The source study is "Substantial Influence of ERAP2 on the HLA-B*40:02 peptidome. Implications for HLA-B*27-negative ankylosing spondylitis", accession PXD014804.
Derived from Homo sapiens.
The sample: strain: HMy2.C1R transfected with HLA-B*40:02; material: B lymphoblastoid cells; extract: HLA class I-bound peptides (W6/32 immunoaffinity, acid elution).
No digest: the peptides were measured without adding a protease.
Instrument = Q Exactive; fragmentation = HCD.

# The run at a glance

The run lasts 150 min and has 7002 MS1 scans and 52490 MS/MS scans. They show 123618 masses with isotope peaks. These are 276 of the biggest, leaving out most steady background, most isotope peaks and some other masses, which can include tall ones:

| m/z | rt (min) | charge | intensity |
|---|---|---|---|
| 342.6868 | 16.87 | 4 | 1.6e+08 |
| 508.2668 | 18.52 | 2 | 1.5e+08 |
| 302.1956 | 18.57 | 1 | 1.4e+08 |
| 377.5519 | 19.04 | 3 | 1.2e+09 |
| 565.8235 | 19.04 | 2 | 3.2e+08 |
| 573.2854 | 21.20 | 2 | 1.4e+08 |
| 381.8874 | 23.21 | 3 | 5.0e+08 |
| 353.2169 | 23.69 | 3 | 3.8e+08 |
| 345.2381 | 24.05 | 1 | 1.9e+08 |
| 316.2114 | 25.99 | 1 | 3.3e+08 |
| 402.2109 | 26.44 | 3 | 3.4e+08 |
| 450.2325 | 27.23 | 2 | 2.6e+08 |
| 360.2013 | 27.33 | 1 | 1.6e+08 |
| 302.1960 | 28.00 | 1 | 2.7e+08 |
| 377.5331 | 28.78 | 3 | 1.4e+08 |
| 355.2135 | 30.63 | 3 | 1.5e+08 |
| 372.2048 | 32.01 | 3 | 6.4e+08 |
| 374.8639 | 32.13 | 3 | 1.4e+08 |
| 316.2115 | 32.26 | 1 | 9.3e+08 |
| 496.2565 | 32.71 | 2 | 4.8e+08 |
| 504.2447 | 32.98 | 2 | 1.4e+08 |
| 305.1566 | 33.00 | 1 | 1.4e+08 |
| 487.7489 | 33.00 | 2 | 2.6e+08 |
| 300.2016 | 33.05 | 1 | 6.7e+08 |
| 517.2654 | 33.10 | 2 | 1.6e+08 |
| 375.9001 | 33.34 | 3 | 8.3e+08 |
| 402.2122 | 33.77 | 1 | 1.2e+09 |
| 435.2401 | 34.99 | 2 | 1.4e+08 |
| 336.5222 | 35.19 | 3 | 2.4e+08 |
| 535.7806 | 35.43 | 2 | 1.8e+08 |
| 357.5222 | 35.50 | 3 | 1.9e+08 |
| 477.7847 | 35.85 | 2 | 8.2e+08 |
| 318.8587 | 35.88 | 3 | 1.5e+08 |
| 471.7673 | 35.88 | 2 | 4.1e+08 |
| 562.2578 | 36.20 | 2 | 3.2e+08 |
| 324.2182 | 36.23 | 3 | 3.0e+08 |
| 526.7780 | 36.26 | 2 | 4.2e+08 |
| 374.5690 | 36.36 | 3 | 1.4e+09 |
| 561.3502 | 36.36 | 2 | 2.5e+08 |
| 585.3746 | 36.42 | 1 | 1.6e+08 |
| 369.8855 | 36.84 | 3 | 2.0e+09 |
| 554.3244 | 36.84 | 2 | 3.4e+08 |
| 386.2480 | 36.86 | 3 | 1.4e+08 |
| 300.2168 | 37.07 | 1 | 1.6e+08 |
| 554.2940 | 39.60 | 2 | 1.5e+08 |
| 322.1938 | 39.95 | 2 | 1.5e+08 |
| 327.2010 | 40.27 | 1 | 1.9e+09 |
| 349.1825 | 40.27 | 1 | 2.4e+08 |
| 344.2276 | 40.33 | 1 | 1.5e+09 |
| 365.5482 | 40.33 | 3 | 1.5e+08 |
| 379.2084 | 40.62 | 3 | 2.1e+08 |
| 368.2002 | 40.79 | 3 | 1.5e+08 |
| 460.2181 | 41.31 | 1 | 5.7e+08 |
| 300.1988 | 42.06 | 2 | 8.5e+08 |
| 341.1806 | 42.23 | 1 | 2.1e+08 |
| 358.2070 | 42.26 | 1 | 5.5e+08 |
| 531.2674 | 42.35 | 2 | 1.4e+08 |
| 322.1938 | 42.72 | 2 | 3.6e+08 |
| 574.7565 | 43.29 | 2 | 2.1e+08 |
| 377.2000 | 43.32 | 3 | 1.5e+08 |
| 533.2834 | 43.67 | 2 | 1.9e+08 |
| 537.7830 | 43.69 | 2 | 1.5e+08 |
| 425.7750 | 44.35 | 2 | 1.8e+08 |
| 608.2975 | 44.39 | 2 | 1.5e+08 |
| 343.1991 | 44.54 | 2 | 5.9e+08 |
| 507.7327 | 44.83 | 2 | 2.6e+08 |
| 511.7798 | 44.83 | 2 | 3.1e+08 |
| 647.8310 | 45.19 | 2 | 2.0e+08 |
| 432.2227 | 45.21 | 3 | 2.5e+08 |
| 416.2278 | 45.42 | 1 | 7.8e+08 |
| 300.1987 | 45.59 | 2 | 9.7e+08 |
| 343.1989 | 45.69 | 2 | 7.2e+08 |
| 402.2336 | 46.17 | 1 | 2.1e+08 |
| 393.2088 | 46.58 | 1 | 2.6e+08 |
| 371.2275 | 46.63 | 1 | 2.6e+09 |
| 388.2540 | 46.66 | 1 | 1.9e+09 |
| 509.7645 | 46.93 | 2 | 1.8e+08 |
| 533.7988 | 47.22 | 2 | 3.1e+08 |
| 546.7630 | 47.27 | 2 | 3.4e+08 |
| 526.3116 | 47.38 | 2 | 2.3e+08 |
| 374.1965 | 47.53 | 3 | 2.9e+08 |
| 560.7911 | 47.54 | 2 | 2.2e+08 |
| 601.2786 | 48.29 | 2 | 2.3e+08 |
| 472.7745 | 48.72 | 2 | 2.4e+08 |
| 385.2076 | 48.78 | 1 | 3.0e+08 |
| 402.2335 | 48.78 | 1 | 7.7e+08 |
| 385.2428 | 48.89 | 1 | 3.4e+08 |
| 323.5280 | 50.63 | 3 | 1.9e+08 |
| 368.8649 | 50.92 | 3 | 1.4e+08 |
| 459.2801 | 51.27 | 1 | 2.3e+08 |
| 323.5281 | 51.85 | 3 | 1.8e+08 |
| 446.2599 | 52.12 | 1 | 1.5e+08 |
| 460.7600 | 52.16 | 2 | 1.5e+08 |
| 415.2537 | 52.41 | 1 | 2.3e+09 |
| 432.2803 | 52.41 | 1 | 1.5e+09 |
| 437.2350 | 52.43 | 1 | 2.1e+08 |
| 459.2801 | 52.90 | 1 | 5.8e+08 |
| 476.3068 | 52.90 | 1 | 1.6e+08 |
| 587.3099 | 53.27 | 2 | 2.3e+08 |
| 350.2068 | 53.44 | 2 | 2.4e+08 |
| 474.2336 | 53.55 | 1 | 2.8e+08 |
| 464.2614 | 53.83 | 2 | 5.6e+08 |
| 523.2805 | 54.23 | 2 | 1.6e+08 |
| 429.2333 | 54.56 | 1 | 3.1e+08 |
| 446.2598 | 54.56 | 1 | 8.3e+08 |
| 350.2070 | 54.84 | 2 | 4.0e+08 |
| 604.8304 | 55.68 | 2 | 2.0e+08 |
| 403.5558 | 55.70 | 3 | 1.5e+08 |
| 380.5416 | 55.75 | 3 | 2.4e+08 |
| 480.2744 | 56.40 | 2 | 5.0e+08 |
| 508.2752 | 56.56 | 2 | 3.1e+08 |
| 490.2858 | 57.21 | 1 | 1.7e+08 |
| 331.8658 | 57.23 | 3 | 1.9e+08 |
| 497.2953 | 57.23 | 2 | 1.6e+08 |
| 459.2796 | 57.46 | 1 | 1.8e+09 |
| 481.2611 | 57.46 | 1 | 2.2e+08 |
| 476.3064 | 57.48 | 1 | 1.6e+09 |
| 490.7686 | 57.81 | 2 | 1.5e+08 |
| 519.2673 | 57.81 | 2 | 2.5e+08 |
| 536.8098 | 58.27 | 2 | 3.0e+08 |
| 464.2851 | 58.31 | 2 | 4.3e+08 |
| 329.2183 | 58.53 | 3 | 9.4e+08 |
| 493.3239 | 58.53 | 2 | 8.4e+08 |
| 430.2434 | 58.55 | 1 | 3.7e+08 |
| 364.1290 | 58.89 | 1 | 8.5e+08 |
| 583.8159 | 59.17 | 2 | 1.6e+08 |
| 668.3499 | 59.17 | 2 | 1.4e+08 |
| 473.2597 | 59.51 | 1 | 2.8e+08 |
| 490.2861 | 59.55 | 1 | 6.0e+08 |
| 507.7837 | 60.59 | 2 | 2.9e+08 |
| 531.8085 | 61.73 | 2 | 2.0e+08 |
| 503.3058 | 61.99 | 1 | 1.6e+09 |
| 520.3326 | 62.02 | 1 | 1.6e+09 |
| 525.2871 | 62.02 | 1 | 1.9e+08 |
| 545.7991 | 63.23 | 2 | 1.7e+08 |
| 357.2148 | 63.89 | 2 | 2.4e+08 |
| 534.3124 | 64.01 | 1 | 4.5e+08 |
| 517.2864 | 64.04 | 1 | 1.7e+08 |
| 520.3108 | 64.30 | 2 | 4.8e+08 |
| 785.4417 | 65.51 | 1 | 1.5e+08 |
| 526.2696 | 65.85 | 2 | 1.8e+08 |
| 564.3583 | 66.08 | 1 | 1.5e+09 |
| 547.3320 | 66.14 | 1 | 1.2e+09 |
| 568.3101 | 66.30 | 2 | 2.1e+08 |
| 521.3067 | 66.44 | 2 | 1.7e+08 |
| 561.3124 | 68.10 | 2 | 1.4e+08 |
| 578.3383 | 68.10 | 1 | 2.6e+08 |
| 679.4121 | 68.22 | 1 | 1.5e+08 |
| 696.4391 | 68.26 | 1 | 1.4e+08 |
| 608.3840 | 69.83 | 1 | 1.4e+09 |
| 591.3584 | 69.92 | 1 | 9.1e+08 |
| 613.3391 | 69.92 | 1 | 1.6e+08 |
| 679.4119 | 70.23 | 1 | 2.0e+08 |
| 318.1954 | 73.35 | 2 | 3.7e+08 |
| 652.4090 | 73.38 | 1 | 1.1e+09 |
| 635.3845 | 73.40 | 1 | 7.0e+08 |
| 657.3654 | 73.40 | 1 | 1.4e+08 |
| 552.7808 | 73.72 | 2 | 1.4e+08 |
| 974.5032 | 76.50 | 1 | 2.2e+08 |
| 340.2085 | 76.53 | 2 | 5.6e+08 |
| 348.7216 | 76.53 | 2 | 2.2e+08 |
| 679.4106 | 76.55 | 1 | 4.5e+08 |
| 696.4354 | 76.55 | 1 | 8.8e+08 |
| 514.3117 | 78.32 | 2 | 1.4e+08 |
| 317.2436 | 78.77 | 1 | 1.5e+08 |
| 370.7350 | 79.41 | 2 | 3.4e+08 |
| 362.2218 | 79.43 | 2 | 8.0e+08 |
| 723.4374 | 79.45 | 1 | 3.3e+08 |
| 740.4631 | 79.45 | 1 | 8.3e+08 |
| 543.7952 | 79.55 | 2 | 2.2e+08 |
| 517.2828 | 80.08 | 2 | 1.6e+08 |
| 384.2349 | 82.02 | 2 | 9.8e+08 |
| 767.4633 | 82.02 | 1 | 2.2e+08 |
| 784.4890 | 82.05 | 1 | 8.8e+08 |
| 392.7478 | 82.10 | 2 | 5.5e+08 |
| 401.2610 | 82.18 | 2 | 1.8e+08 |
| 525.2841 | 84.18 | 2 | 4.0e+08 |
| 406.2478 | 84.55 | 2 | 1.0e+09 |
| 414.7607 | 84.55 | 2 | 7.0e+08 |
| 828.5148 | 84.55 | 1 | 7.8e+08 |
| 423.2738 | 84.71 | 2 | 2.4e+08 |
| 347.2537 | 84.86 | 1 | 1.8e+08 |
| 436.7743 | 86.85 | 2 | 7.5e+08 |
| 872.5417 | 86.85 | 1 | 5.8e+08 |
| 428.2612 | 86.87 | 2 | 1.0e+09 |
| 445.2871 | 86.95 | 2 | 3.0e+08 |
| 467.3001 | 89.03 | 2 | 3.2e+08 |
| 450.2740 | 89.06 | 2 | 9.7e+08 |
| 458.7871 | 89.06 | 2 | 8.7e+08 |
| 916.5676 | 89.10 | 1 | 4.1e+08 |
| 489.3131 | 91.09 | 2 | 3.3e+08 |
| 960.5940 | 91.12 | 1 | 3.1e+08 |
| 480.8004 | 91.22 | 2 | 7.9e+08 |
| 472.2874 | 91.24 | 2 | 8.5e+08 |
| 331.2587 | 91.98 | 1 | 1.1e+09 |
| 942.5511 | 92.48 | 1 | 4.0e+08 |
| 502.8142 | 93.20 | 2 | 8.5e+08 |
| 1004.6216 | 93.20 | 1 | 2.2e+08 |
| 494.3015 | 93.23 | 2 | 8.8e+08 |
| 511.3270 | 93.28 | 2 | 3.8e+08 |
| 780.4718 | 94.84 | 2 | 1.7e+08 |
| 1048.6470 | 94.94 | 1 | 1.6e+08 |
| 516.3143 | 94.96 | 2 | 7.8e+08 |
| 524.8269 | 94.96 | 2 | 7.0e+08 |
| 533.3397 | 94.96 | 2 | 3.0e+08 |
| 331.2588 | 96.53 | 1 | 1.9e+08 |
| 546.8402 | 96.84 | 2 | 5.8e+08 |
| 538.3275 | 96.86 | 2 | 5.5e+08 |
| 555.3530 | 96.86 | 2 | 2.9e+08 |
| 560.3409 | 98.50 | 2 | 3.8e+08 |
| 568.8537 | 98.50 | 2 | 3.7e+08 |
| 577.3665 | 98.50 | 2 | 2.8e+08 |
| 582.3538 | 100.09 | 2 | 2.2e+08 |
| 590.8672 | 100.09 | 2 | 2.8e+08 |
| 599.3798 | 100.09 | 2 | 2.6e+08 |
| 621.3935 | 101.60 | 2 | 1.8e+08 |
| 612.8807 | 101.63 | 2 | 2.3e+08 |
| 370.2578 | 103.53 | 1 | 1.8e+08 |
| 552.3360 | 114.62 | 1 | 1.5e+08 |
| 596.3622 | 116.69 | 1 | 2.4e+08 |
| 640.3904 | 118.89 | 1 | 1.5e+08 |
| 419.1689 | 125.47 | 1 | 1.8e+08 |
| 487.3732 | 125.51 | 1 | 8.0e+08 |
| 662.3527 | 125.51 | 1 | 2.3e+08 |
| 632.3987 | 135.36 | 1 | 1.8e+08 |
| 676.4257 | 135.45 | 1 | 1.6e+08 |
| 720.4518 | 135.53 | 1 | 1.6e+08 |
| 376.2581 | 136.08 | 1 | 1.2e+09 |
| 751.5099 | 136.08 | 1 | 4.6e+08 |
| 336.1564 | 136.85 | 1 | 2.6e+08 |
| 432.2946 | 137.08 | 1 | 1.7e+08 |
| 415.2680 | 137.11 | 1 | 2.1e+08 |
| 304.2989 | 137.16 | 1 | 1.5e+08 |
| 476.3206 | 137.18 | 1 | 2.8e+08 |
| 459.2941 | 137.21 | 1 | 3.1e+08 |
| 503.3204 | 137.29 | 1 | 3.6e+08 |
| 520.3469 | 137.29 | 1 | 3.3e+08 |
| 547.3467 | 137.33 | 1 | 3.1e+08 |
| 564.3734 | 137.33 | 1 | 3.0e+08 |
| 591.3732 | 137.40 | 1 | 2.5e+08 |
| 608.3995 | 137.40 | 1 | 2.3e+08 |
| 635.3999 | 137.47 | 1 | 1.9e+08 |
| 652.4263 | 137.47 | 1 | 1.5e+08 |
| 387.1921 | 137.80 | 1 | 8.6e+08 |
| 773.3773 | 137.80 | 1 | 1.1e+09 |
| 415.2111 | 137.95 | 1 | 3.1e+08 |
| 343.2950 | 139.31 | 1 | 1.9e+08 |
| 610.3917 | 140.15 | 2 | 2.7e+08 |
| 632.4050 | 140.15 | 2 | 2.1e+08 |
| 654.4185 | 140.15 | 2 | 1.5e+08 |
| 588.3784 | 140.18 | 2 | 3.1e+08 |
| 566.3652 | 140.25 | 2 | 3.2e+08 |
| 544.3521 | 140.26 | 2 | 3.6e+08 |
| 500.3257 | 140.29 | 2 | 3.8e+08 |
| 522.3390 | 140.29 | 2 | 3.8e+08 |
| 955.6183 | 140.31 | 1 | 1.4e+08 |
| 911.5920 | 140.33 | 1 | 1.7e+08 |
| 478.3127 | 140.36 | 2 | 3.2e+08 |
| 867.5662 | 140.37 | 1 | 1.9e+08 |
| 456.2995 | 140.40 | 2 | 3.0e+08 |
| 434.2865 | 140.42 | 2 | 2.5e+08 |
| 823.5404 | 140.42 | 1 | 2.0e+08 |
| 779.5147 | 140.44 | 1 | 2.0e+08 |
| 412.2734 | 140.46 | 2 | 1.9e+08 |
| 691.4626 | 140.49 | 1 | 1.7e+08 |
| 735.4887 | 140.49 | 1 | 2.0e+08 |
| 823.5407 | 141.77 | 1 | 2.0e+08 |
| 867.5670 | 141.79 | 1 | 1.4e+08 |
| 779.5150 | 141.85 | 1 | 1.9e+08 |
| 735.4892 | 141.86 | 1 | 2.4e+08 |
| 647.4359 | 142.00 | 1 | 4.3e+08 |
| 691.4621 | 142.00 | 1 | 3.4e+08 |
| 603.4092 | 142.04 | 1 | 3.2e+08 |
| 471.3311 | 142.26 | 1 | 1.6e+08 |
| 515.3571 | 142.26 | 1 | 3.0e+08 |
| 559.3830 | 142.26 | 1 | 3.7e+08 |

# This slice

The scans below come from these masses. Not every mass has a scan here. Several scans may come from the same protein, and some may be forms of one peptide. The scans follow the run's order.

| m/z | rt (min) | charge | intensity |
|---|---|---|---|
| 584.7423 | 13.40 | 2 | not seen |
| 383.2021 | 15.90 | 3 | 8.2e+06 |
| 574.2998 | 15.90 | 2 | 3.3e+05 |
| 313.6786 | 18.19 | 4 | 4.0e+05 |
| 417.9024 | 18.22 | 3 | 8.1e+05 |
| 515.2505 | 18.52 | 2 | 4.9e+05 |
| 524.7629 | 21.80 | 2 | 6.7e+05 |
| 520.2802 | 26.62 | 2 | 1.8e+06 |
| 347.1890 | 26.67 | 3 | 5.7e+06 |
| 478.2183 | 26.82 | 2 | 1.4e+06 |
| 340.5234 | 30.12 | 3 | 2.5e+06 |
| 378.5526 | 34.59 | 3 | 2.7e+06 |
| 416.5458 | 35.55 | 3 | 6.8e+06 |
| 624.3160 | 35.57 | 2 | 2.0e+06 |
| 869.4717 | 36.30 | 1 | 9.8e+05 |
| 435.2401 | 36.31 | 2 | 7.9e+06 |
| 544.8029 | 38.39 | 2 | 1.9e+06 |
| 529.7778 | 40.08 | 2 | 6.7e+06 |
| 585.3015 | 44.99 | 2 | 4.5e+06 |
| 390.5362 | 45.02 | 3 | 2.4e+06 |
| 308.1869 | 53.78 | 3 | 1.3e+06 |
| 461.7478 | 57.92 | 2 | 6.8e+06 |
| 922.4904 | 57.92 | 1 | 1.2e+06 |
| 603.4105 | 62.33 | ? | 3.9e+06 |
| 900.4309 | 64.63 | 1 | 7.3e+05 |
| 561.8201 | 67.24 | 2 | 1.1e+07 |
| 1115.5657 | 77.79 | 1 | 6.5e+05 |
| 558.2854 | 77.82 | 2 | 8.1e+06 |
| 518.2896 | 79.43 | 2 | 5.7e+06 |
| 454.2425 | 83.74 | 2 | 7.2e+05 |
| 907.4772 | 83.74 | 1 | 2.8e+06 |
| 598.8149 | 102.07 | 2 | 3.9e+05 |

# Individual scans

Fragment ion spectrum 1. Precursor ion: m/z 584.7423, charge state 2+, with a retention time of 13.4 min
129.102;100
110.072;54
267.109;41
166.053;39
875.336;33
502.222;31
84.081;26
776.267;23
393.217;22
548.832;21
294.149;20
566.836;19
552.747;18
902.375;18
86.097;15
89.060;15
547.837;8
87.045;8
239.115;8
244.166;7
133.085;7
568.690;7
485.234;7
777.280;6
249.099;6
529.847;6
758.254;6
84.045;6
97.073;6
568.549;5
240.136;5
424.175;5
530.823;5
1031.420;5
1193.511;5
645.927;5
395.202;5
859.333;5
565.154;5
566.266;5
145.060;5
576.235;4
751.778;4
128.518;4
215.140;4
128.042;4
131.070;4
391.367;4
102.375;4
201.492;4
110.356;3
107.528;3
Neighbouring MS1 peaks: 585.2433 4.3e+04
Proposed sequence: unidentified

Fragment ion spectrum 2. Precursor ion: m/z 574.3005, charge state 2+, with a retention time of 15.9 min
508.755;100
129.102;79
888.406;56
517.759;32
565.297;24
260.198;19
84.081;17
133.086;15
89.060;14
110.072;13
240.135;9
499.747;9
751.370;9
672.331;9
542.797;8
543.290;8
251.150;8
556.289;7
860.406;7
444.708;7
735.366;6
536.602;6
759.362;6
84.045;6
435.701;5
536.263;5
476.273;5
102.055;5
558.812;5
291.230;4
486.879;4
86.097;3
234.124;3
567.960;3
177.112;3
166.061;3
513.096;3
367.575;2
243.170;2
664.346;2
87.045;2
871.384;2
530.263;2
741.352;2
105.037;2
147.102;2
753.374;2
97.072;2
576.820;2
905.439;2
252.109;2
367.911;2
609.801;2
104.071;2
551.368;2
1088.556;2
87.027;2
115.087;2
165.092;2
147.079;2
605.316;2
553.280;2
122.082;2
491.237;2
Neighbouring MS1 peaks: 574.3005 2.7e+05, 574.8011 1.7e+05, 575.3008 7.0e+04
Proposed sequence: REKEESEKL - 98%
Peak assignments:
* 508.755 = b8++
* 888.406 = b7
* 565.297 = precursor-H2O++
* 260.198 = y2
* 84.081 = Imm-K-NH3
* 499.747 = b8-H2O++
* 672.331 = b5
* 543.290 = b4
* 444.708 = b7++
* 759.362 = b6
* 84.045 = Imm-E-H2O
* 435.701 = b7-H2O++
* 476.273 = y4
* 102.055 = Imm-E
* 86.097 = Imm-L/I
* 243.170 = y2-NH3
* 871.384 = b7-NH3
* 741.352 = b6-H2O
* 605.316 = y5

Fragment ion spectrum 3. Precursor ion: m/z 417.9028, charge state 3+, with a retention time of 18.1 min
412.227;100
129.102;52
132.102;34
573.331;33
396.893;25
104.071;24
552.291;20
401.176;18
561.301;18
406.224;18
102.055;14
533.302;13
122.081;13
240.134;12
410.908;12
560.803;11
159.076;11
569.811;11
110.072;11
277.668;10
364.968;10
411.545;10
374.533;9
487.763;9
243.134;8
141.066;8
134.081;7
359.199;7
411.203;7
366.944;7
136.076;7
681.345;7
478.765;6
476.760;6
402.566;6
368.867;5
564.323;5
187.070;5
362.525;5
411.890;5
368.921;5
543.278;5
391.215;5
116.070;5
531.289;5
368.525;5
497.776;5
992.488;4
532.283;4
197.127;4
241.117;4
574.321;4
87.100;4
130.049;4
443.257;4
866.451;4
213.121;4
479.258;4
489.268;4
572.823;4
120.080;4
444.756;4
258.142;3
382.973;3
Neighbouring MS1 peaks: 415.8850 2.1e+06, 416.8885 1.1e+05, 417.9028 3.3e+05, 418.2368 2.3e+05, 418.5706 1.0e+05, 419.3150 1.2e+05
Proposed sequence: KEKGKYKEEL - 99%
Peak assignments:
* 412.227 = precursor-NH3+++
* 132.102 = y1
* 552.291 = b9-NH3++
* 102.055 = Imm-E
* 240.134 = b2-H2O
* 560.803 = b9++
* 277.668 = b5-NH3++
* 487.763 = b8-NH3++
* 243.134 = y2-H2O
* 359.199 = b6-NH3++
* 136.076 = Imm-Y
* 681.345 = y5
* 411.890 = precursor-H2O+++
* 497.776 = y8++
* 241.117 = b2-NH3
* 443.257 = b4
* 866.451 = y7
* 489.268 = y8-NH3++
* 258.142 = b2

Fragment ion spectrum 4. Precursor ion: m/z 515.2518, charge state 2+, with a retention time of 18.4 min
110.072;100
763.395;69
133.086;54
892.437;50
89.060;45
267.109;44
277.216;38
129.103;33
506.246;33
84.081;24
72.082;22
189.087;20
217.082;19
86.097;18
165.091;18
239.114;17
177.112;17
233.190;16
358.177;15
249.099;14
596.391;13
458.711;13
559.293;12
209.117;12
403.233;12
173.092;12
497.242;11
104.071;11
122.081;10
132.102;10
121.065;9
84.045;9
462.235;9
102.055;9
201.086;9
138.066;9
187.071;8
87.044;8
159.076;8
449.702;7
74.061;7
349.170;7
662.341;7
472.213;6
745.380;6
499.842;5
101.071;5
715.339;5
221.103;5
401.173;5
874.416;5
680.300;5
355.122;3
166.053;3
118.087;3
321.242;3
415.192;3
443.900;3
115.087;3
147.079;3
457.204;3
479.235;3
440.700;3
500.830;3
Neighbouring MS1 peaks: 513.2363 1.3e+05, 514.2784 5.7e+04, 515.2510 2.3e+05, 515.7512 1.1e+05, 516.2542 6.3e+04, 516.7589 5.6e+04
Proposed sequence: HETGRESTL - 98%
Peak assignments:
* 110.072 = Imm-H
* 763.395 = y7
* 892.437 = y8
* 267.109 = b2
* 506.246 = precursor-H2O++
* 86.097 = Imm-L/I
* 239.114 = a2
* 249.099 = b2-H2O
* 132.102 = y1
* 84.045 = Imm-E-H2O
* 102.055 = Imm-E
* 449.702 = b8++
* 74.061 = Imm-T
* 662.341 = y6
* 745.380 = y7-H2O
* 440.700 = b8-H2O++

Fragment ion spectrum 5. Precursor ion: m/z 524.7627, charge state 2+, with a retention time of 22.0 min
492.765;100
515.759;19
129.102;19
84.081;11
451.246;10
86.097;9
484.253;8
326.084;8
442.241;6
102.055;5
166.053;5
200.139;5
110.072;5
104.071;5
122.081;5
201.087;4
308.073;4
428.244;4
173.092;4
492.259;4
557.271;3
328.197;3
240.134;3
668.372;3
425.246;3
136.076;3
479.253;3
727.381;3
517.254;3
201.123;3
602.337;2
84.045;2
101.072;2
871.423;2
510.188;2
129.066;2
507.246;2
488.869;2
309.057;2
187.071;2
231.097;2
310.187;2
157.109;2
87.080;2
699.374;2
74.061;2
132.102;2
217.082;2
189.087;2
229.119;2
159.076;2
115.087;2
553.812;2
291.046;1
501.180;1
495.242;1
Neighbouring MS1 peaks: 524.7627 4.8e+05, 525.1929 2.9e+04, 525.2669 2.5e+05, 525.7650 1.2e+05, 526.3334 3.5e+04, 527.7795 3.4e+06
Proposed sequence: REAAEGLRM(ox) - 80%; or something else - 20%
Peak assignments:
* 492.765 = precursor-CH4SO++
* 515.759 = precursor-H2O++
* 86.097 = Imm-L/I
* 442.241 = b8++
* 102.055 = Imm-E
* 166.053 = y1
* 492.259 = y4
* 557.271 = b5
* 727.381 = b7
* 84.045 = Imm-E-H2O
* 699.374 = a7

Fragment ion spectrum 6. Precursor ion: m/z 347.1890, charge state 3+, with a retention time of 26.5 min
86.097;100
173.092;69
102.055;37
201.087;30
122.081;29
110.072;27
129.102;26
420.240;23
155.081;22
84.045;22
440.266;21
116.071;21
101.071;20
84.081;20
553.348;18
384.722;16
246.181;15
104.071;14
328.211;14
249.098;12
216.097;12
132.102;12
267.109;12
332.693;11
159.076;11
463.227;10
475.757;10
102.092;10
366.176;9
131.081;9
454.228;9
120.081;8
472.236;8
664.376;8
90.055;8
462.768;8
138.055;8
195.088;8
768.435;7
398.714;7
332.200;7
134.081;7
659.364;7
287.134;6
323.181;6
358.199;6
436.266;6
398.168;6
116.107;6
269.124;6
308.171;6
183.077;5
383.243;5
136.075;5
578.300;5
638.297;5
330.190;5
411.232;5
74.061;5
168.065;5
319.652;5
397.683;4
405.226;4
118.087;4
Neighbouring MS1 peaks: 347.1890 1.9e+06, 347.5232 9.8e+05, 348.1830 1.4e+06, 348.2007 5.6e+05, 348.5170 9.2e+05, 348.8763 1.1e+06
Proposed sequence: AEASQLGHKV - 99%
Peak assignments:
* 86.097 = Imm-L/I
* 173.092 = a2
* 102.055 = Imm-E
* 201.087 = b2
* 110.072 = Imm-H
* 420.240 = y8++
* 84.045 = Imm-E-H2O
* 440.266 = y4
* 101.071 = Imm-Q
* 84.081 = Imm-K-NH3
* 553.348 = y5
* 384.722 = y7++
* 246.181 = y2
* 216.097 = SQ internal
* 332.693 = y6-NH3++
* 159.076 = AS internal
* 475.757 = y9-H2O++
* 131.081 = AS-CO internal
* 664.376 = y6-NH3
* 195.088 = GH internal
* 768.435 = y7
* 287.134 = ASQ internal
* 323.181 = GHK internal
* 436.266 = LGHK internal
* 269.124 = ASQ-H2O internal
* 308.171 = LGH internal
* 183.077 = b2-H2O
* 383.243 = y3
* 411.232 = y8-H2O++
* 118.087 = y1

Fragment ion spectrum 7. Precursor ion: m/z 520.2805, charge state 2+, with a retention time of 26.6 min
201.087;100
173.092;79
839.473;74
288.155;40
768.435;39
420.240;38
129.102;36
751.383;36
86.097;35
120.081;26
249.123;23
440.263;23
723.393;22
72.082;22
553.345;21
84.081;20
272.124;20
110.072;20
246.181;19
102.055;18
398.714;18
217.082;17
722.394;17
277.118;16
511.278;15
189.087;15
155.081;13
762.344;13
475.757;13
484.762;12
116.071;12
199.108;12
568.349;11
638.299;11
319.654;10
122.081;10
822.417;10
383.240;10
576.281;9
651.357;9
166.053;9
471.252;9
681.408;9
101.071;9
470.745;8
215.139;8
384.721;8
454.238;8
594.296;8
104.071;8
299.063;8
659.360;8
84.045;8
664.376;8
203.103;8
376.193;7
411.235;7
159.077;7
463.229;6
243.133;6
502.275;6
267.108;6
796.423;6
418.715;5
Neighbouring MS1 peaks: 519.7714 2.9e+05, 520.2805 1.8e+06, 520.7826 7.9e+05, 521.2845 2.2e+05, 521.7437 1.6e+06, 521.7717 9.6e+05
The same neutral mass as scan 6, at another charge and at about the same time. Recurring here: scan 6's b2, y2, y3, y4, y5, y7, y7++ and y8++.
Proposed sequence: AEASQLGHKV - 99%
Peak assignments:
* 201.087 = b2
* 173.092 = a2
* 839.473 = y8
* 768.435 = y7
* 420.240 = y8++
* 86.097 = Imm-L/I
* 440.263 = y4
* 72.082 = Imm-V
* 553.345 = y5
* 84.081 = Imm-K-NH3
* 272.124 = b3
* 110.072 = Imm-H
* 246.181 = y2
* 102.055 = Imm-E
* 511.278 = precursor-H2O++
* 475.757 = y9-H2O++
* 484.762 = y9++
* 383.240 = y3
* 681.408 = y6
* 101.071 = Imm-Q
* 384.721 = y7++
* 84.045 = Imm-E-H2O
* 664.376 = y6-NH3
* 411.235 = y8-H2O++
* 159.077 = AS internal

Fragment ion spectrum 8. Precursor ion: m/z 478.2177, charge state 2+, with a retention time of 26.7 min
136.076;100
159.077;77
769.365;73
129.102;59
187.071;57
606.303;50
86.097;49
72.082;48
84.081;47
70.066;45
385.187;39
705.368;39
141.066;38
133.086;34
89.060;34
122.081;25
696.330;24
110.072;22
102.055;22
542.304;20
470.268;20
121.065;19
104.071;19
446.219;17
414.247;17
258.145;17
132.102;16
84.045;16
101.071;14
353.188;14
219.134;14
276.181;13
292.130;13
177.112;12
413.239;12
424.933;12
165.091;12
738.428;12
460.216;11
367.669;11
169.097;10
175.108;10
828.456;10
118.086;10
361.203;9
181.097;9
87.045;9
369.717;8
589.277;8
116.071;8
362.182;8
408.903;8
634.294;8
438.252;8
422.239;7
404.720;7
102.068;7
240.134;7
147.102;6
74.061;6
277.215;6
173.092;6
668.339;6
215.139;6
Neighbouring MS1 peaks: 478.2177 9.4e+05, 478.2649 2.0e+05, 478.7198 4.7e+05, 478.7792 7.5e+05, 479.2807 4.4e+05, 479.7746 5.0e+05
Proposed sequence: GEYQRM(ox)GV - 99%
Peak assignments:
* 136.076 = Imm-Y
* 159.077 = a2
* 769.365 = y6
* 187.071 = b2
* 606.303 = y5
* 72.082 = Imm-V
* 385.187 = y6++
* 705.368 = y6-CH4SO
* 102.055 = Imm-E
* 542.304 = y5-CH4SO
* 446.219 = precursor-CH4SO++
* 414.247 = y4-CH4SO
* 258.145 = y3-CH4SO
* 84.045 = Imm-E-H2O
* 101.071 = Imm-Q
* 353.188 = y6-CH4SO++
* 175.108 = y2
* 118.086 = y1
* 589.277 = y5-NH3
* 634.294 = b5

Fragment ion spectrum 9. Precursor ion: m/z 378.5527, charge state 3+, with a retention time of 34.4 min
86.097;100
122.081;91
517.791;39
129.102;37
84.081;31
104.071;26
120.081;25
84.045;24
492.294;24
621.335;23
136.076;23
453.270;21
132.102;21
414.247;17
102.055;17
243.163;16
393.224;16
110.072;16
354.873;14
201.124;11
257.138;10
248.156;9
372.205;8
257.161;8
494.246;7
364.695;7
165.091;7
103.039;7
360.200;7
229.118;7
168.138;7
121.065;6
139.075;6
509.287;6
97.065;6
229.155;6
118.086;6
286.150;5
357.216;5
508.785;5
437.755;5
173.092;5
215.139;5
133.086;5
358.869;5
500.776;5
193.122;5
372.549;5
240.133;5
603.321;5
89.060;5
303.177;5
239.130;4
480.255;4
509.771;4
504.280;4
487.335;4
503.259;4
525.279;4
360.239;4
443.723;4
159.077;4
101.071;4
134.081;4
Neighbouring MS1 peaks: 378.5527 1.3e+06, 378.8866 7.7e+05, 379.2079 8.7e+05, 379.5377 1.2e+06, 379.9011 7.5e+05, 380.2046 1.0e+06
Proposed sequence: REKVEVFRA - 98%
Peak assignments:
* 84.081 = Imm-K-NH3
* 120.081 = Imm-F
* 84.045 = Imm-E-H2O
* 492.294 = y4
* 621.335 = y5
* 414.247 = b3
* 102.055 = Imm-E
* 393.224 = y3
* 248.156 = b4-H2O++
* 257.161 = b4++
* 286.150 = b2
* 372.549 = precursor-H2O+++
* 603.321 = y5-H2O

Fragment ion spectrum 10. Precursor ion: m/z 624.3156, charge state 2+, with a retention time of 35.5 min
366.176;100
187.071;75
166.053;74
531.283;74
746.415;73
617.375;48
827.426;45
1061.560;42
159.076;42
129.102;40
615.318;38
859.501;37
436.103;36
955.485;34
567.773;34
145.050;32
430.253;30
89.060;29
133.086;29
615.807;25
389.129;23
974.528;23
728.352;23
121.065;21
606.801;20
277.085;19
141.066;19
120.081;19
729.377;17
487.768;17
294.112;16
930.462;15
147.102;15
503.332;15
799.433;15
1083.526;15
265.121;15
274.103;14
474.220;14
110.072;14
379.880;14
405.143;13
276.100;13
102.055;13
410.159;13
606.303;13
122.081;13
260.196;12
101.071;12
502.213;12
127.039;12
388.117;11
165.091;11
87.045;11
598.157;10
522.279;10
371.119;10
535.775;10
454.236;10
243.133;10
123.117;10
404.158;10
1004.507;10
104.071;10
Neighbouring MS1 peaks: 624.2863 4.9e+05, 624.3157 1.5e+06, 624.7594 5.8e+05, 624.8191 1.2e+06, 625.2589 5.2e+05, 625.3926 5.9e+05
Proposed sequence: GESDLENSRKL - 99%
Peak assignments:
* 187.071 = b2
* 531.283 = y9++
* 746.415 = y6
* 617.375 = y5
* 1061.560 = y9
* 159.076 = a2
* 859.501 = y7
* 430.253 = y7++
* 615.807 = precursor-NH3++
* 389.129 = b4
* 974.528 = y8
* 487.768 = y8++
* 503.332 = y4
* 274.103 = b3
* 474.220 = a5
* 102.055 = Imm-E
* 260.196 = y2
* 502.213 = b5
* 522.279 = y9-H2O++
* 371.119 = b4-H2O
* 243.133 = LE internal

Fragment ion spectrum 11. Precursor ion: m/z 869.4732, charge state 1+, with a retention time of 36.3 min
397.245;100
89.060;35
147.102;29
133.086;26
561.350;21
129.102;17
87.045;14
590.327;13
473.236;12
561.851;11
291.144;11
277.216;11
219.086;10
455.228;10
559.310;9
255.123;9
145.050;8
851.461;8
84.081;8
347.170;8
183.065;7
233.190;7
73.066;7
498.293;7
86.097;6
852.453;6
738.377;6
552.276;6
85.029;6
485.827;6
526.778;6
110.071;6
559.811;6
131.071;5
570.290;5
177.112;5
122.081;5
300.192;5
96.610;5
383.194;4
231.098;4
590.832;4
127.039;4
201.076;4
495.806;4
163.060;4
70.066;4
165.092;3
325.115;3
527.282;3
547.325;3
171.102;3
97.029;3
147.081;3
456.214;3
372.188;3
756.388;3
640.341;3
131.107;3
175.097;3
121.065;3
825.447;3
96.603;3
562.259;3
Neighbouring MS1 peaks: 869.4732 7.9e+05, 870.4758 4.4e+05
Proposed sequence: KENTPPAL - 99%
Peak assignments:
* 397.245 = y4
* 473.236 = b4
* 455.228 = b4-H2O
* 851.461 = precursor-H2O
* 84.081 = Imm-K-NH3
* 498.293 = y5
* 86.097 = Imm-L/I
* 852.453 = precursor-NH3
* 738.377 = b7
* 552.276 = b5-H2O
* 570.290 = b5
* 300.192 = y3
* 70.066 = Imm-P
* 456.214 = b4-NH3
* 372.188 = b3

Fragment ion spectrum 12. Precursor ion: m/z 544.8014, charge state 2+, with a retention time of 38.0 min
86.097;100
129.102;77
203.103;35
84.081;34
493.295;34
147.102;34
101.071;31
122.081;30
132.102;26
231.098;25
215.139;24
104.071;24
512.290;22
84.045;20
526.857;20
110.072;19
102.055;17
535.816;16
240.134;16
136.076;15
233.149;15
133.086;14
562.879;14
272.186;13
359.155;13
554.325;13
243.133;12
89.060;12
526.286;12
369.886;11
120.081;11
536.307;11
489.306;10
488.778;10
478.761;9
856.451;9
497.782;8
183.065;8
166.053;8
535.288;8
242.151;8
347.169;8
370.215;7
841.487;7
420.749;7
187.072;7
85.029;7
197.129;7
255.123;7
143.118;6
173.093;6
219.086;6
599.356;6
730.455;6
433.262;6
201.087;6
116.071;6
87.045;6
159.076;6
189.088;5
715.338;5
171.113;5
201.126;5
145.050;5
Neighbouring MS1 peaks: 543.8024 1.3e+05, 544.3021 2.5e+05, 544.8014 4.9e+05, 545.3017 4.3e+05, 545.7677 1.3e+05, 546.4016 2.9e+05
Proposed sequence: TEQLQKQTL - 99%
Peak assignments:
* 86.097 = Imm-L/I
* 203.103 = a2
* 84.081 = Imm-K-NH3
* 101.071 = Imm-Q
* 132.102 = y1
* 231.098 = b2
* 215.139 = y2-H2O
* 84.045 = Imm-E-H2O
* 102.055 = Imm-E
* 233.149 = y2
* 359.155 = b3
* 489.306 = y4
* 856.451 = b7
* 420.749 = y7-H2O++
* 599.356 = y5-H2O

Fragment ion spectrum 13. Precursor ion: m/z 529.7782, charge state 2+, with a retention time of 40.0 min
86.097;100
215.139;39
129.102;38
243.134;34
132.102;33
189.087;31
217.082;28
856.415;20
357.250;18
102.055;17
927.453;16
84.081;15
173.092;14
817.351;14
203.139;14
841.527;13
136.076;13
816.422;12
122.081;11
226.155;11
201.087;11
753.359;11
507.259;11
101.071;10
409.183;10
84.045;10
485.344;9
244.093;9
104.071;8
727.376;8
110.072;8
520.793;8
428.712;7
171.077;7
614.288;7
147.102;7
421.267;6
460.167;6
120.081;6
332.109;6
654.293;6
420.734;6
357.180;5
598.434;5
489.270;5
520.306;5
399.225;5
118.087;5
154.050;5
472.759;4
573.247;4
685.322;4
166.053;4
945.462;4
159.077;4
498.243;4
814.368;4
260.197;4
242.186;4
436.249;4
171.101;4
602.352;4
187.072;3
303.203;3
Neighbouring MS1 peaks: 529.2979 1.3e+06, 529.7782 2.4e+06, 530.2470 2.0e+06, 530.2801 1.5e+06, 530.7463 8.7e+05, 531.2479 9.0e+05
Proposed sequence: LEARQEEAL - 99%
Peak assignments:
* 86.097 = Imm-L/I
* 215.139 = a2
* 243.134 = b2
* 132.102 = y1
* 856.415 = b7
* 102.055 = Imm-E
* 927.453 = b8
* 203.139 = y2
* 816.422 = y7
* 101.071 = Imm-Q
* 84.045 = Imm-E-H2O
* 727.376 = b6
* 428.712 = b7++
* 945.462 = y8
Probable second peptide in the scan: SEDQLKPKL (2+), giving b2 217.082, y2 260.197, b3 332.109, y3 357.250, b4 460.167, y4 485.344

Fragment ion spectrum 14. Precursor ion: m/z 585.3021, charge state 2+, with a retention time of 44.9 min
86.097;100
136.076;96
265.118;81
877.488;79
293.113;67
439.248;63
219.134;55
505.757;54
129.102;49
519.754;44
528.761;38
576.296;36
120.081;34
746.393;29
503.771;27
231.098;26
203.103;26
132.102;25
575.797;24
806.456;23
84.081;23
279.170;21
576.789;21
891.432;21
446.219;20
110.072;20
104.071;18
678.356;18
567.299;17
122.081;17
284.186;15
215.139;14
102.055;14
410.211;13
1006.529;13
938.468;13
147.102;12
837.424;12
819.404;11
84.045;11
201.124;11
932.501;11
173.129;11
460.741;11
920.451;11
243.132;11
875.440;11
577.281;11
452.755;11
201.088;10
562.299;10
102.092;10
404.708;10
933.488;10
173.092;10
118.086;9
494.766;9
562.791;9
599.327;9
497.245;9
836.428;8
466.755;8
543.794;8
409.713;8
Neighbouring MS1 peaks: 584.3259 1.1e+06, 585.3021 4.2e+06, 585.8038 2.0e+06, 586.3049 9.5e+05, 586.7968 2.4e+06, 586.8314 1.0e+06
Proposed sequence: YEAKRNEFL - 99%
Peak assignments:
* 86.097 = Imm-L/I
* 136.076 = Imm-Y
* 265.118 = a2
* 877.488 = y7
* 293.113 = b2
* 439.248 = y7++
* 519.754 = b8++
* 576.296 = precursor-H2O++
* 120.081 = Imm-F
* 503.771 = y8++
* 132.102 = y1
* 806.456 = y6
* 84.081 = Imm-K-NH3
* 279.170 = y2
* 576.789 = precursor-NH3++
* 891.432 = b7
* 446.219 = b7++
* 678.356 = y5
* 102.055 = Imm-E
* 1006.529 = y8
* 84.045 = Imm-E-H2O
* 201.088 = EA internal
* 173.092 = EA-CO internal
* 494.766 = y8-H2O++

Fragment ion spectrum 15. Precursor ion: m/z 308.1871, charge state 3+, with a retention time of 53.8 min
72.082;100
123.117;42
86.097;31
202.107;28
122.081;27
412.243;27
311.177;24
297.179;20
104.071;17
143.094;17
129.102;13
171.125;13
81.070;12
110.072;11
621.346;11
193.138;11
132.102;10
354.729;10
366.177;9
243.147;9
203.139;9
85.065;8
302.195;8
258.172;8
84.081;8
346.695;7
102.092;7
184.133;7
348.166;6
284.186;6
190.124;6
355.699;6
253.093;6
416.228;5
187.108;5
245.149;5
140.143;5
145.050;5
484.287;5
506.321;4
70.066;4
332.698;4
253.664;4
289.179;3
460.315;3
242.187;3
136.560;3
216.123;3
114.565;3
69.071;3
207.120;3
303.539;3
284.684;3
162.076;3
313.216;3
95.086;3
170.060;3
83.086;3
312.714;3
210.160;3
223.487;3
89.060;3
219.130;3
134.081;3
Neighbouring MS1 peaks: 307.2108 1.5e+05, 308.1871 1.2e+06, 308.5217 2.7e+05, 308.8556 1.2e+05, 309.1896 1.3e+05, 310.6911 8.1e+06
Proposed sequence: unidentified

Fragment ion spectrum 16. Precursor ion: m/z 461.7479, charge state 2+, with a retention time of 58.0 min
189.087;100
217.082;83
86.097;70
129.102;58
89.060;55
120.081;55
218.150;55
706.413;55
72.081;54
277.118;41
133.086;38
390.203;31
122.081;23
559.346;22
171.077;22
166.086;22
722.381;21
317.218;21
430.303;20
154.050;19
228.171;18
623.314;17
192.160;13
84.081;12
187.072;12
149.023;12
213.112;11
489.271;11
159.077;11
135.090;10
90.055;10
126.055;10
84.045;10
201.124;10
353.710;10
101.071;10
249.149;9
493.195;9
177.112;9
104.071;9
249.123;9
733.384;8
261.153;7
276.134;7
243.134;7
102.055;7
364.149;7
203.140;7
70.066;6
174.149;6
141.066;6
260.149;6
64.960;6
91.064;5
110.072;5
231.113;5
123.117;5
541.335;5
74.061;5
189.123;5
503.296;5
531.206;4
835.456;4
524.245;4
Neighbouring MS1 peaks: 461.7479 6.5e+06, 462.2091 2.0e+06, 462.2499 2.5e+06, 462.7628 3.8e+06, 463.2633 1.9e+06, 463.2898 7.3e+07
Proposed sequence: SEFEIVKA - 99%
Peak assignments:
* 189.087 = a2
* 217.082 = b2
* 86.097 = Imm-L/I
* 120.081 = Imm-F
* 218.150 = y2
* 706.413 = y6
* 72.081 = Imm-V
* 277.118 = EF internal
* 390.203 = FEI internal
* 559.346 = y5
* 317.218 = y3
* 430.303 = y4
* 228.171 = VK internal
* 84.081 = Imm-K-NH3
* 489.271 = FEIV internal
* 90.055 = y1
* 84.045 = Imm-E-H2O
* 201.124 = y2-NH3
* 353.710 = y6++
* 493.195 = b4
* 249.123 = EF-CO internal
* 243.134 = EI internal
* 102.055 = Imm-E
* 364.149 = b3
* 541.335 = y5-H2O
* 835.456 = y7

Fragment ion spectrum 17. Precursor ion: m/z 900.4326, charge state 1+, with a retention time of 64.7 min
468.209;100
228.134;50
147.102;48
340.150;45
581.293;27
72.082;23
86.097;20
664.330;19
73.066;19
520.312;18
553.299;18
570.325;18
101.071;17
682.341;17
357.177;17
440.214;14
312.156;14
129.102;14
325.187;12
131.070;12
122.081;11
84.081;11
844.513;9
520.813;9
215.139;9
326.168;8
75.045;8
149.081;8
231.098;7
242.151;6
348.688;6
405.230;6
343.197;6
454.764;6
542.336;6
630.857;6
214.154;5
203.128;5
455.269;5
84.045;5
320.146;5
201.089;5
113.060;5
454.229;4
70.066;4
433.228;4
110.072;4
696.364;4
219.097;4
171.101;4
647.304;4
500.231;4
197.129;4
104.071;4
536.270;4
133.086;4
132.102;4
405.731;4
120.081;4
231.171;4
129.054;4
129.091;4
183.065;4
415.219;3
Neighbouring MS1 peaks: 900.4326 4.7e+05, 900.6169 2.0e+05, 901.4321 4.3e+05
Proposed sequence: (pyro)-QEVQITEA - 99%
Peak assignments:
* 468.209 = b4
* 340.150 = b3
* 581.293 = b5
* 72.082 = Imm-V
* 86.097 = Imm-L/I
* 664.330 = b6-H2O
* 553.299 = a5
* 101.071 = Imm-Q
* 682.341 = b6
* 357.177 = EVQ internal
* 440.214 = a4
* 312.156 = a3
* 325.187 = QIT-H2O internal
* 343.197 = QIT internal
* 84.045 = a1
* 320.146 = y3
* 433.228 = y4
* 219.097 = y2
* 415.219 = y4-H2O

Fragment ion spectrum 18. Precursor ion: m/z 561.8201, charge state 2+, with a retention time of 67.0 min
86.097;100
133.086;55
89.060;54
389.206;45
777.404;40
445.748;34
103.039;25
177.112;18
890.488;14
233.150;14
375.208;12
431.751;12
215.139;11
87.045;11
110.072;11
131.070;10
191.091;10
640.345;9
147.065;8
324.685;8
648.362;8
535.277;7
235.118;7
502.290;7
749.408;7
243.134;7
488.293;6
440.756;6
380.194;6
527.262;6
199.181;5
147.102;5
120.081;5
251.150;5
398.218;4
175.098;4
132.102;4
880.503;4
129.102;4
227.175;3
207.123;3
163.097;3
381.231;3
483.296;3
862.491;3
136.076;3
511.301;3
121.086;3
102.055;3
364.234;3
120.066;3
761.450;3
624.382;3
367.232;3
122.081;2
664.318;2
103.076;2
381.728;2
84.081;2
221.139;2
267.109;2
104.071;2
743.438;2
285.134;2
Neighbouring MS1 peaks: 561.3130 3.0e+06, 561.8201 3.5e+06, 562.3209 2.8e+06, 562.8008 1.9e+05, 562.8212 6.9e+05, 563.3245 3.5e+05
Proposed sequence: IEHFIHIIT - 65%; or IEHFIHLIT - 30%
Peak assignments (first sequence):
* 86.097 = Imm-L/I
* 389.206 = b6++
* 777.404 = b6
* 445.748 = b7++
* 890.488 = b7
* 233.150 = y2
* 431.751 = y7-H2O++
* 215.139 = a2
* 110.072 = Imm-H
* 640.345 = b5
* 535.277 = HFIH internal
* 502.290 = b8++
* 749.408 = a6
* 243.134 = b2
* 440.756 = y7++
* 380.194 = b3
* 527.262 = b4
* 199.181 = II-CO internal
* 120.081 = Imm-F
* 251.150 = IH internal
* 398.218 = HFI internal
* 880.503 = y7
* 227.175 = II internal
* 483.296 = y4
* 862.491 = y7-H2O
* 511.301 = FIHI internal
* 102.055 = y1-H2O
* 364.234 = IHI internal
* 120.066 = y1
* 267.109 = EH internal
* 743.438 = y6
* 285.134 = HF internal

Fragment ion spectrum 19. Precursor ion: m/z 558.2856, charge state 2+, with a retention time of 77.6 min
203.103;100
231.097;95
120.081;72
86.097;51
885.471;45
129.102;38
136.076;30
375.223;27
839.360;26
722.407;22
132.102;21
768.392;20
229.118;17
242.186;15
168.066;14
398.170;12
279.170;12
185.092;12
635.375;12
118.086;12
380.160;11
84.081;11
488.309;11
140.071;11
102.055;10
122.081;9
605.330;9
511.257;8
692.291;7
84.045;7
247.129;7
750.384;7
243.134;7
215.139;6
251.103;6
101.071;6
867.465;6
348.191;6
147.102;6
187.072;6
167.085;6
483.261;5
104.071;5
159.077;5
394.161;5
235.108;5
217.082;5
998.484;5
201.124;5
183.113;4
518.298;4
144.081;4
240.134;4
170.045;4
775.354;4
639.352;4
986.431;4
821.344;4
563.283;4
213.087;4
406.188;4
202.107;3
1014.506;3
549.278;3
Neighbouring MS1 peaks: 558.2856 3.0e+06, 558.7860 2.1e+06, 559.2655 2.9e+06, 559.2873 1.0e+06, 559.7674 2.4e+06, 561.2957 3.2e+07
Proposed sequence: TEYSFLKEV - 99%
Peak assignments:
* 203.103 = a2
* 231.097 = b2
* 120.081 = Imm-F
* 86.097 = Imm-L/I
* 885.471 = y7
* 136.076 = Imm-Y
* 375.223 = y3
* 722.407 = y6
* 229.118 = y2-H2O
* 242.186 = LK internal
* 398.170 = YSF internal
* 635.375 = y5
* 118.086 = y1
* 380.160 = YSF-H2O internal
* 84.081 = Imm-K-NH3
* 488.309 = y4
* 102.055 = Imm-E
* 511.257 = YSFL internal
* 84.045 = Imm-E-H2O
* 247.129 = y2
* 251.103 = YS internal
* 867.465 = y7-H2O
* 348.191 = SFL internal
* 394.161 = b3
* 235.108 = SF internal
* 998.484 = b8
* 518.298 = FLKE internal
* 213.087 = b2-H2O
* 1014.506 = y8
* 549.278 = precursor-H2O++

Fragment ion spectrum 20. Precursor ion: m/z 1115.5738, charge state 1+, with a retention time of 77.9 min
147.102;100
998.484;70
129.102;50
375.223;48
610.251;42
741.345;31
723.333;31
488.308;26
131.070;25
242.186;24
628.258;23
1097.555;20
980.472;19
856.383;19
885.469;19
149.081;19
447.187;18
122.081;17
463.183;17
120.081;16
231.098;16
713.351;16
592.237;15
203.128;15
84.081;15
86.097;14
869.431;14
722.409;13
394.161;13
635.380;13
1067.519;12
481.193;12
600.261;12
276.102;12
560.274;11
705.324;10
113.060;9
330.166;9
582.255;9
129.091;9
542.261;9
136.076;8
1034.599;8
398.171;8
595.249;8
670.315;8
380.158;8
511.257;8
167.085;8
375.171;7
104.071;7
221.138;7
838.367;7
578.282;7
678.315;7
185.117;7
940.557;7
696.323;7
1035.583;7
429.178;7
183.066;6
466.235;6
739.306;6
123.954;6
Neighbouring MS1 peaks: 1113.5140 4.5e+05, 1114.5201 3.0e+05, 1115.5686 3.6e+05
The same neutral mass as scan 19, at another charge and at about the same time. Shared peaks include scan 19's b2, b3, b8, y3, y4, y5, y6 and y7.
Proposed sequence: TEYSFLKEV - 90%
Peak assignments:
* 998.484 = b8
* 375.223 = y3
* 610.251 = b5-H2O
* 741.345 = b6
* 723.333 = b6-H2O
* 488.308 = y4
* 242.186 = LK internal
* 628.258 = b5
* 1097.555 = precursor-H2O
* 980.472 = b8-H2O
* 885.469 = y7
* 463.183 = b4-H2O
* 120.081 = Imm-F
* 231.098 = b2
* 713.351 = a6
* 84.081 = Imm-K-NH3
* 86.097 = Imm-L/I
* 722.409 = y6
* 394.161 = b3
* 635.380 = y5
* 481.193 = b4
* 136.076 = Imm-Y
* 398.171 = YSF internal
* 380.158 = YSF-H2O internal
* 511.257 = YSFL internal

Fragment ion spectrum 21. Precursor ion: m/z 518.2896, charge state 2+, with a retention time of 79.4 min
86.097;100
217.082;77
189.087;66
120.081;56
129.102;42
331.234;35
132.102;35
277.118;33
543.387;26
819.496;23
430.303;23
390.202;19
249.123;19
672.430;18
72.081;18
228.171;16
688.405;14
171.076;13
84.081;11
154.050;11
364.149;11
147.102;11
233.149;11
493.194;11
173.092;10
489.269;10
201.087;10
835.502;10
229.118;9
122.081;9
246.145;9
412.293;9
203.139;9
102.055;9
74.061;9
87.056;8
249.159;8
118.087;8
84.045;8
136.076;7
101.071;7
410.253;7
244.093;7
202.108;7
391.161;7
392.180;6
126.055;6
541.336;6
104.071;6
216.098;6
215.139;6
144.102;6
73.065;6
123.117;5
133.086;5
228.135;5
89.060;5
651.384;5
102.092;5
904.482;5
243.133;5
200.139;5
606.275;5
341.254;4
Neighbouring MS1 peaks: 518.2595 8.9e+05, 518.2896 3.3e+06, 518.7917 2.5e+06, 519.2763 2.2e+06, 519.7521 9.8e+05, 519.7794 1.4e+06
Compared with scan 16, the neutral mass is about 113.08 Da heavier. Shared peaks include that scan's b2, b3 and b4. Moved by the same mass: that scan's y1 to 203.139 (y2 here), y2 to 331.234 (y3 here), y3 to 430.303 (y4 here), y4 to 543.387 (y5 here), y5 to 672.430 (y6 here).
Proposed sequence: SEFEIVKAI - 99%
Peak assignments:
* 86.097 = Imm-L/I
* 217.082 = b2
* 189.087 = a2
* 120.081 = Imm-F
* 331.234 = y3
* 132.102 = y1
* 277.118 = EF internal
* 543.387 = y5
* 819.496 = y7
* 430.303 = y4
* 390.202 = FEI internal
* 249.123 = EF-CO internal
* 672.430 = y6
* 72.081 = Imm-V
* 228.171 = VK internal
* 84.081 = Imm-K-NH3
* 364.149 = b3
* 493.194 = b4
* 489.269 = FEIV internal
* 412.293 = y4-H2O
* 203.139 = y2
* 102.055 = Imm-E
* 84.045 = Imm-E-H2O
* 410.253 = y7++
* 215.139 = EI-CO internal
* 904.482 = b8
* 243.133 = EI internal
* 200.139 = KA internal
* 606.275 = b5
* 341.254 = IVK internal

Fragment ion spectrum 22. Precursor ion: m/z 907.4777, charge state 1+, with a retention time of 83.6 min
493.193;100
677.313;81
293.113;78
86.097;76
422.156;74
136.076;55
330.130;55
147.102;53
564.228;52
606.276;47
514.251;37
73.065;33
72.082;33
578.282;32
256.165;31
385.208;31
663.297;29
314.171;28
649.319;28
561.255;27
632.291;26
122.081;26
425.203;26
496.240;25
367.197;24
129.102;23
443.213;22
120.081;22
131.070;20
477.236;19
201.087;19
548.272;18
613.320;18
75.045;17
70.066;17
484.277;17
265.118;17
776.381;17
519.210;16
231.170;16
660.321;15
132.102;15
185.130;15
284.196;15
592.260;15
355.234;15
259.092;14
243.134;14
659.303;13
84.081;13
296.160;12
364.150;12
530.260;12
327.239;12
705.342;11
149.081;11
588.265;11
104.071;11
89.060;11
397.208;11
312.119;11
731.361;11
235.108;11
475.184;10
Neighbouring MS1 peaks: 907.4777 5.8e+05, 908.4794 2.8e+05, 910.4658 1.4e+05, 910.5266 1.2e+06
Proposed sequence: YEEALAVL - 98%
Peak assignments:
* 493.193 = b4
* 677.313 = b6
* 293.113 = b2
* 86.097 = Imm-L/I
* 422.156 = b3
* 136.076 = Imm-Y
* 330.130 = EEA internal
* 606.276 = b5
* 72.082 = Imm-V
* 578.282 = a5
* 256.165 = ALA internal
* 385.208 = EALA internal
* 314.171 = EAL internal
* 649.319 = a6
* 443.213 = EEAL internal
* 265.118 = a2
* 776.381 = b7
* 231.170 = y2
* 132.102 = y1
* 284.196 = y3-H2O
* 355.234 = ALAV internal
* 659.303 = b6-H2O
* 296.160 = EAL-H2O internal
* 588.265 = b5-H2O
* 312.119 = EEA-H2O internal
* 475.184 = b4-H2O

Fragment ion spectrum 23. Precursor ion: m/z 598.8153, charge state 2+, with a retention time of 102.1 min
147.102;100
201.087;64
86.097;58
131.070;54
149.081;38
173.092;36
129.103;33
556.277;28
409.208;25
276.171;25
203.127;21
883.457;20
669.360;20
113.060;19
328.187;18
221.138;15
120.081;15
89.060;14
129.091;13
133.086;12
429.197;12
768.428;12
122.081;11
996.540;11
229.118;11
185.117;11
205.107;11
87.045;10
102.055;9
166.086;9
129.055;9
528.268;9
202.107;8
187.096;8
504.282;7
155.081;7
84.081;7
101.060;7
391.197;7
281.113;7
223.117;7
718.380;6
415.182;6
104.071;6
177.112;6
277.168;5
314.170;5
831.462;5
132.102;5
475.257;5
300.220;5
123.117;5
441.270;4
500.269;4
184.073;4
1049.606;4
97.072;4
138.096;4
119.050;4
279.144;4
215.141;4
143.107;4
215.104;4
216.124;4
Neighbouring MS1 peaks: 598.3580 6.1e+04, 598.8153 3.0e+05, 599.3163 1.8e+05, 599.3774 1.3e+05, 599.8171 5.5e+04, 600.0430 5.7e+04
Proposed sequence: AEIDVIFKDF - 99%
Peak assignments:
* 201.087 = b2
* 86.097 = Imm-L/I
* 173.092 = a2
* 556.277 = y4
* 409.208 = y3
* 883.457 = y7
* 669.360 = y5
* 328.187 = IDV internal
* 120.081 = Imm-F
* 429.197 = b4
* 768.428 = y6
* 996.540 = y8
* 102.055 = Imm-E
* 166.086 = y1
* 528.268 = b5
* 504.282 = IFKD internal
* 84.081 = Imm-K-NH3
* 391.197 = y3-H2O
* 281.113 = y2
* 314.170 = b3
* 475.257 = DVIF internal
* 441.270 = IDVI internal
* 500.269 = a5

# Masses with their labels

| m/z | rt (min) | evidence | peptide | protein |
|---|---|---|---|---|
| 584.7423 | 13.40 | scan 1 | unlabelled | - |
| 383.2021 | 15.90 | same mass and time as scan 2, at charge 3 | REKEESEKL | TCHP |
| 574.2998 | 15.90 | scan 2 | REKEESEKL | TCHP |
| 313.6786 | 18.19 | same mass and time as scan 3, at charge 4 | KEKGKYKEEL | RPL26L1 |
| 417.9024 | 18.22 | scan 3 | KEKGKYKEEL | RPL26L1 |
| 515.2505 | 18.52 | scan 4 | HETGRESTL | UTP20 |
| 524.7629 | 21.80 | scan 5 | REAAEGLRM(ox) (uncertain) | TLN1, if the peptide is right |
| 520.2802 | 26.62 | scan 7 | AEASQLGHKV | TLN1 |
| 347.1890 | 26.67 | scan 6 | AEASQLGHKV | TLN1 |
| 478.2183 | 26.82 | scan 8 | GEYQRM(ox)GV | RRM2 |
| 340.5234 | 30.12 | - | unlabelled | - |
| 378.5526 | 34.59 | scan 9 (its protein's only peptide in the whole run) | REKVEVFRA | IFT27 (rests on one peptide) |
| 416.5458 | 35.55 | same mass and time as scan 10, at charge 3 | GESDLENSRKL | TLN1 |
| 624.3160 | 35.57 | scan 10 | GESDLENSRKL | TLN1 |
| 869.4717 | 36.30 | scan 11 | KENTPPAL | RRM2 |
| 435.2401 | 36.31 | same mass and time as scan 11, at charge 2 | KENTPPAL | RRM2 |
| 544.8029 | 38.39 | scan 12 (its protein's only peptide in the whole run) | TEQLQKQTL | FAM53C (rests on one peptide) |
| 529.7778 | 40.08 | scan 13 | LEARQEEAL | VPS18 |
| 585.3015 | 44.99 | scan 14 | YEAKRNEFL | SEPTIN11 (or a close relative) |
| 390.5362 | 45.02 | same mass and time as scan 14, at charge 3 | YEAKRNEFL | SEPTIN11 (or a close relative) |
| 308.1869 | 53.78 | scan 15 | unlabelled | - |
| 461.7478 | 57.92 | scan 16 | SEFEIVKA | ACTR1A |
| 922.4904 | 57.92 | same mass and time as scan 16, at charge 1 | SEFEIVKA | ACTR1A |
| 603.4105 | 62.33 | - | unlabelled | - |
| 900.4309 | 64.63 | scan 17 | (pyro)-QEVQITEA | RRM2 |
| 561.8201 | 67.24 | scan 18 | IEHFIHIIT (I or L uncertain) | ATP1A1 (or a close relative) |
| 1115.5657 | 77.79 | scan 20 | TEYSFLKEV | RNF213 |
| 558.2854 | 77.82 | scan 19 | TEYSFLKEV | RNF213 |
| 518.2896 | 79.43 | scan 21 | SEFEIVKAI | ACTR1A |
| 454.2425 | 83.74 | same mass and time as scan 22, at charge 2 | YEEALAVL | VPS18 |
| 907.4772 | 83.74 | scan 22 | YEEALAVL | VPS18 |
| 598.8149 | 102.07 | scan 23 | AEIDVIFKDF | RNF213 |

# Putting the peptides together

- Scans 6, 7 and 10: 2 peptides of Talin-1 (TLN1, Q9Y490). These scans cover residues 846-856 and 1722-1731 of its 2541 residues. Scan 5 may belong here too.
- Scans 8, 11 and 17: 3 peptides of Ribonucleoside-diphosphate reductase subunit M2 (RRM2, P31350). These scans cover residues 30-37, 151-158 and 367-374 of its 389 residues.
- Scans 13 and 22: 2 peptides of Vacuolar protein sorting-associated protein 18 homolog (VPS18, Q9P253). These scans cover residues 461-469 and 579-586 of its 973 residues.
- Scans 16 and 21: 2 peptides of Alpha-centractin (ACTR1A, P61163). These scans cover residues 209-217 of its 376 residues.
- Scans 19, 20 and 23: 2 peptides of E3 ubiquitin-protein ligase RNF213 (RNF213, Q63HN8). These scans cover residues 1301-1310 and 3354-3362 of its 5207 residues.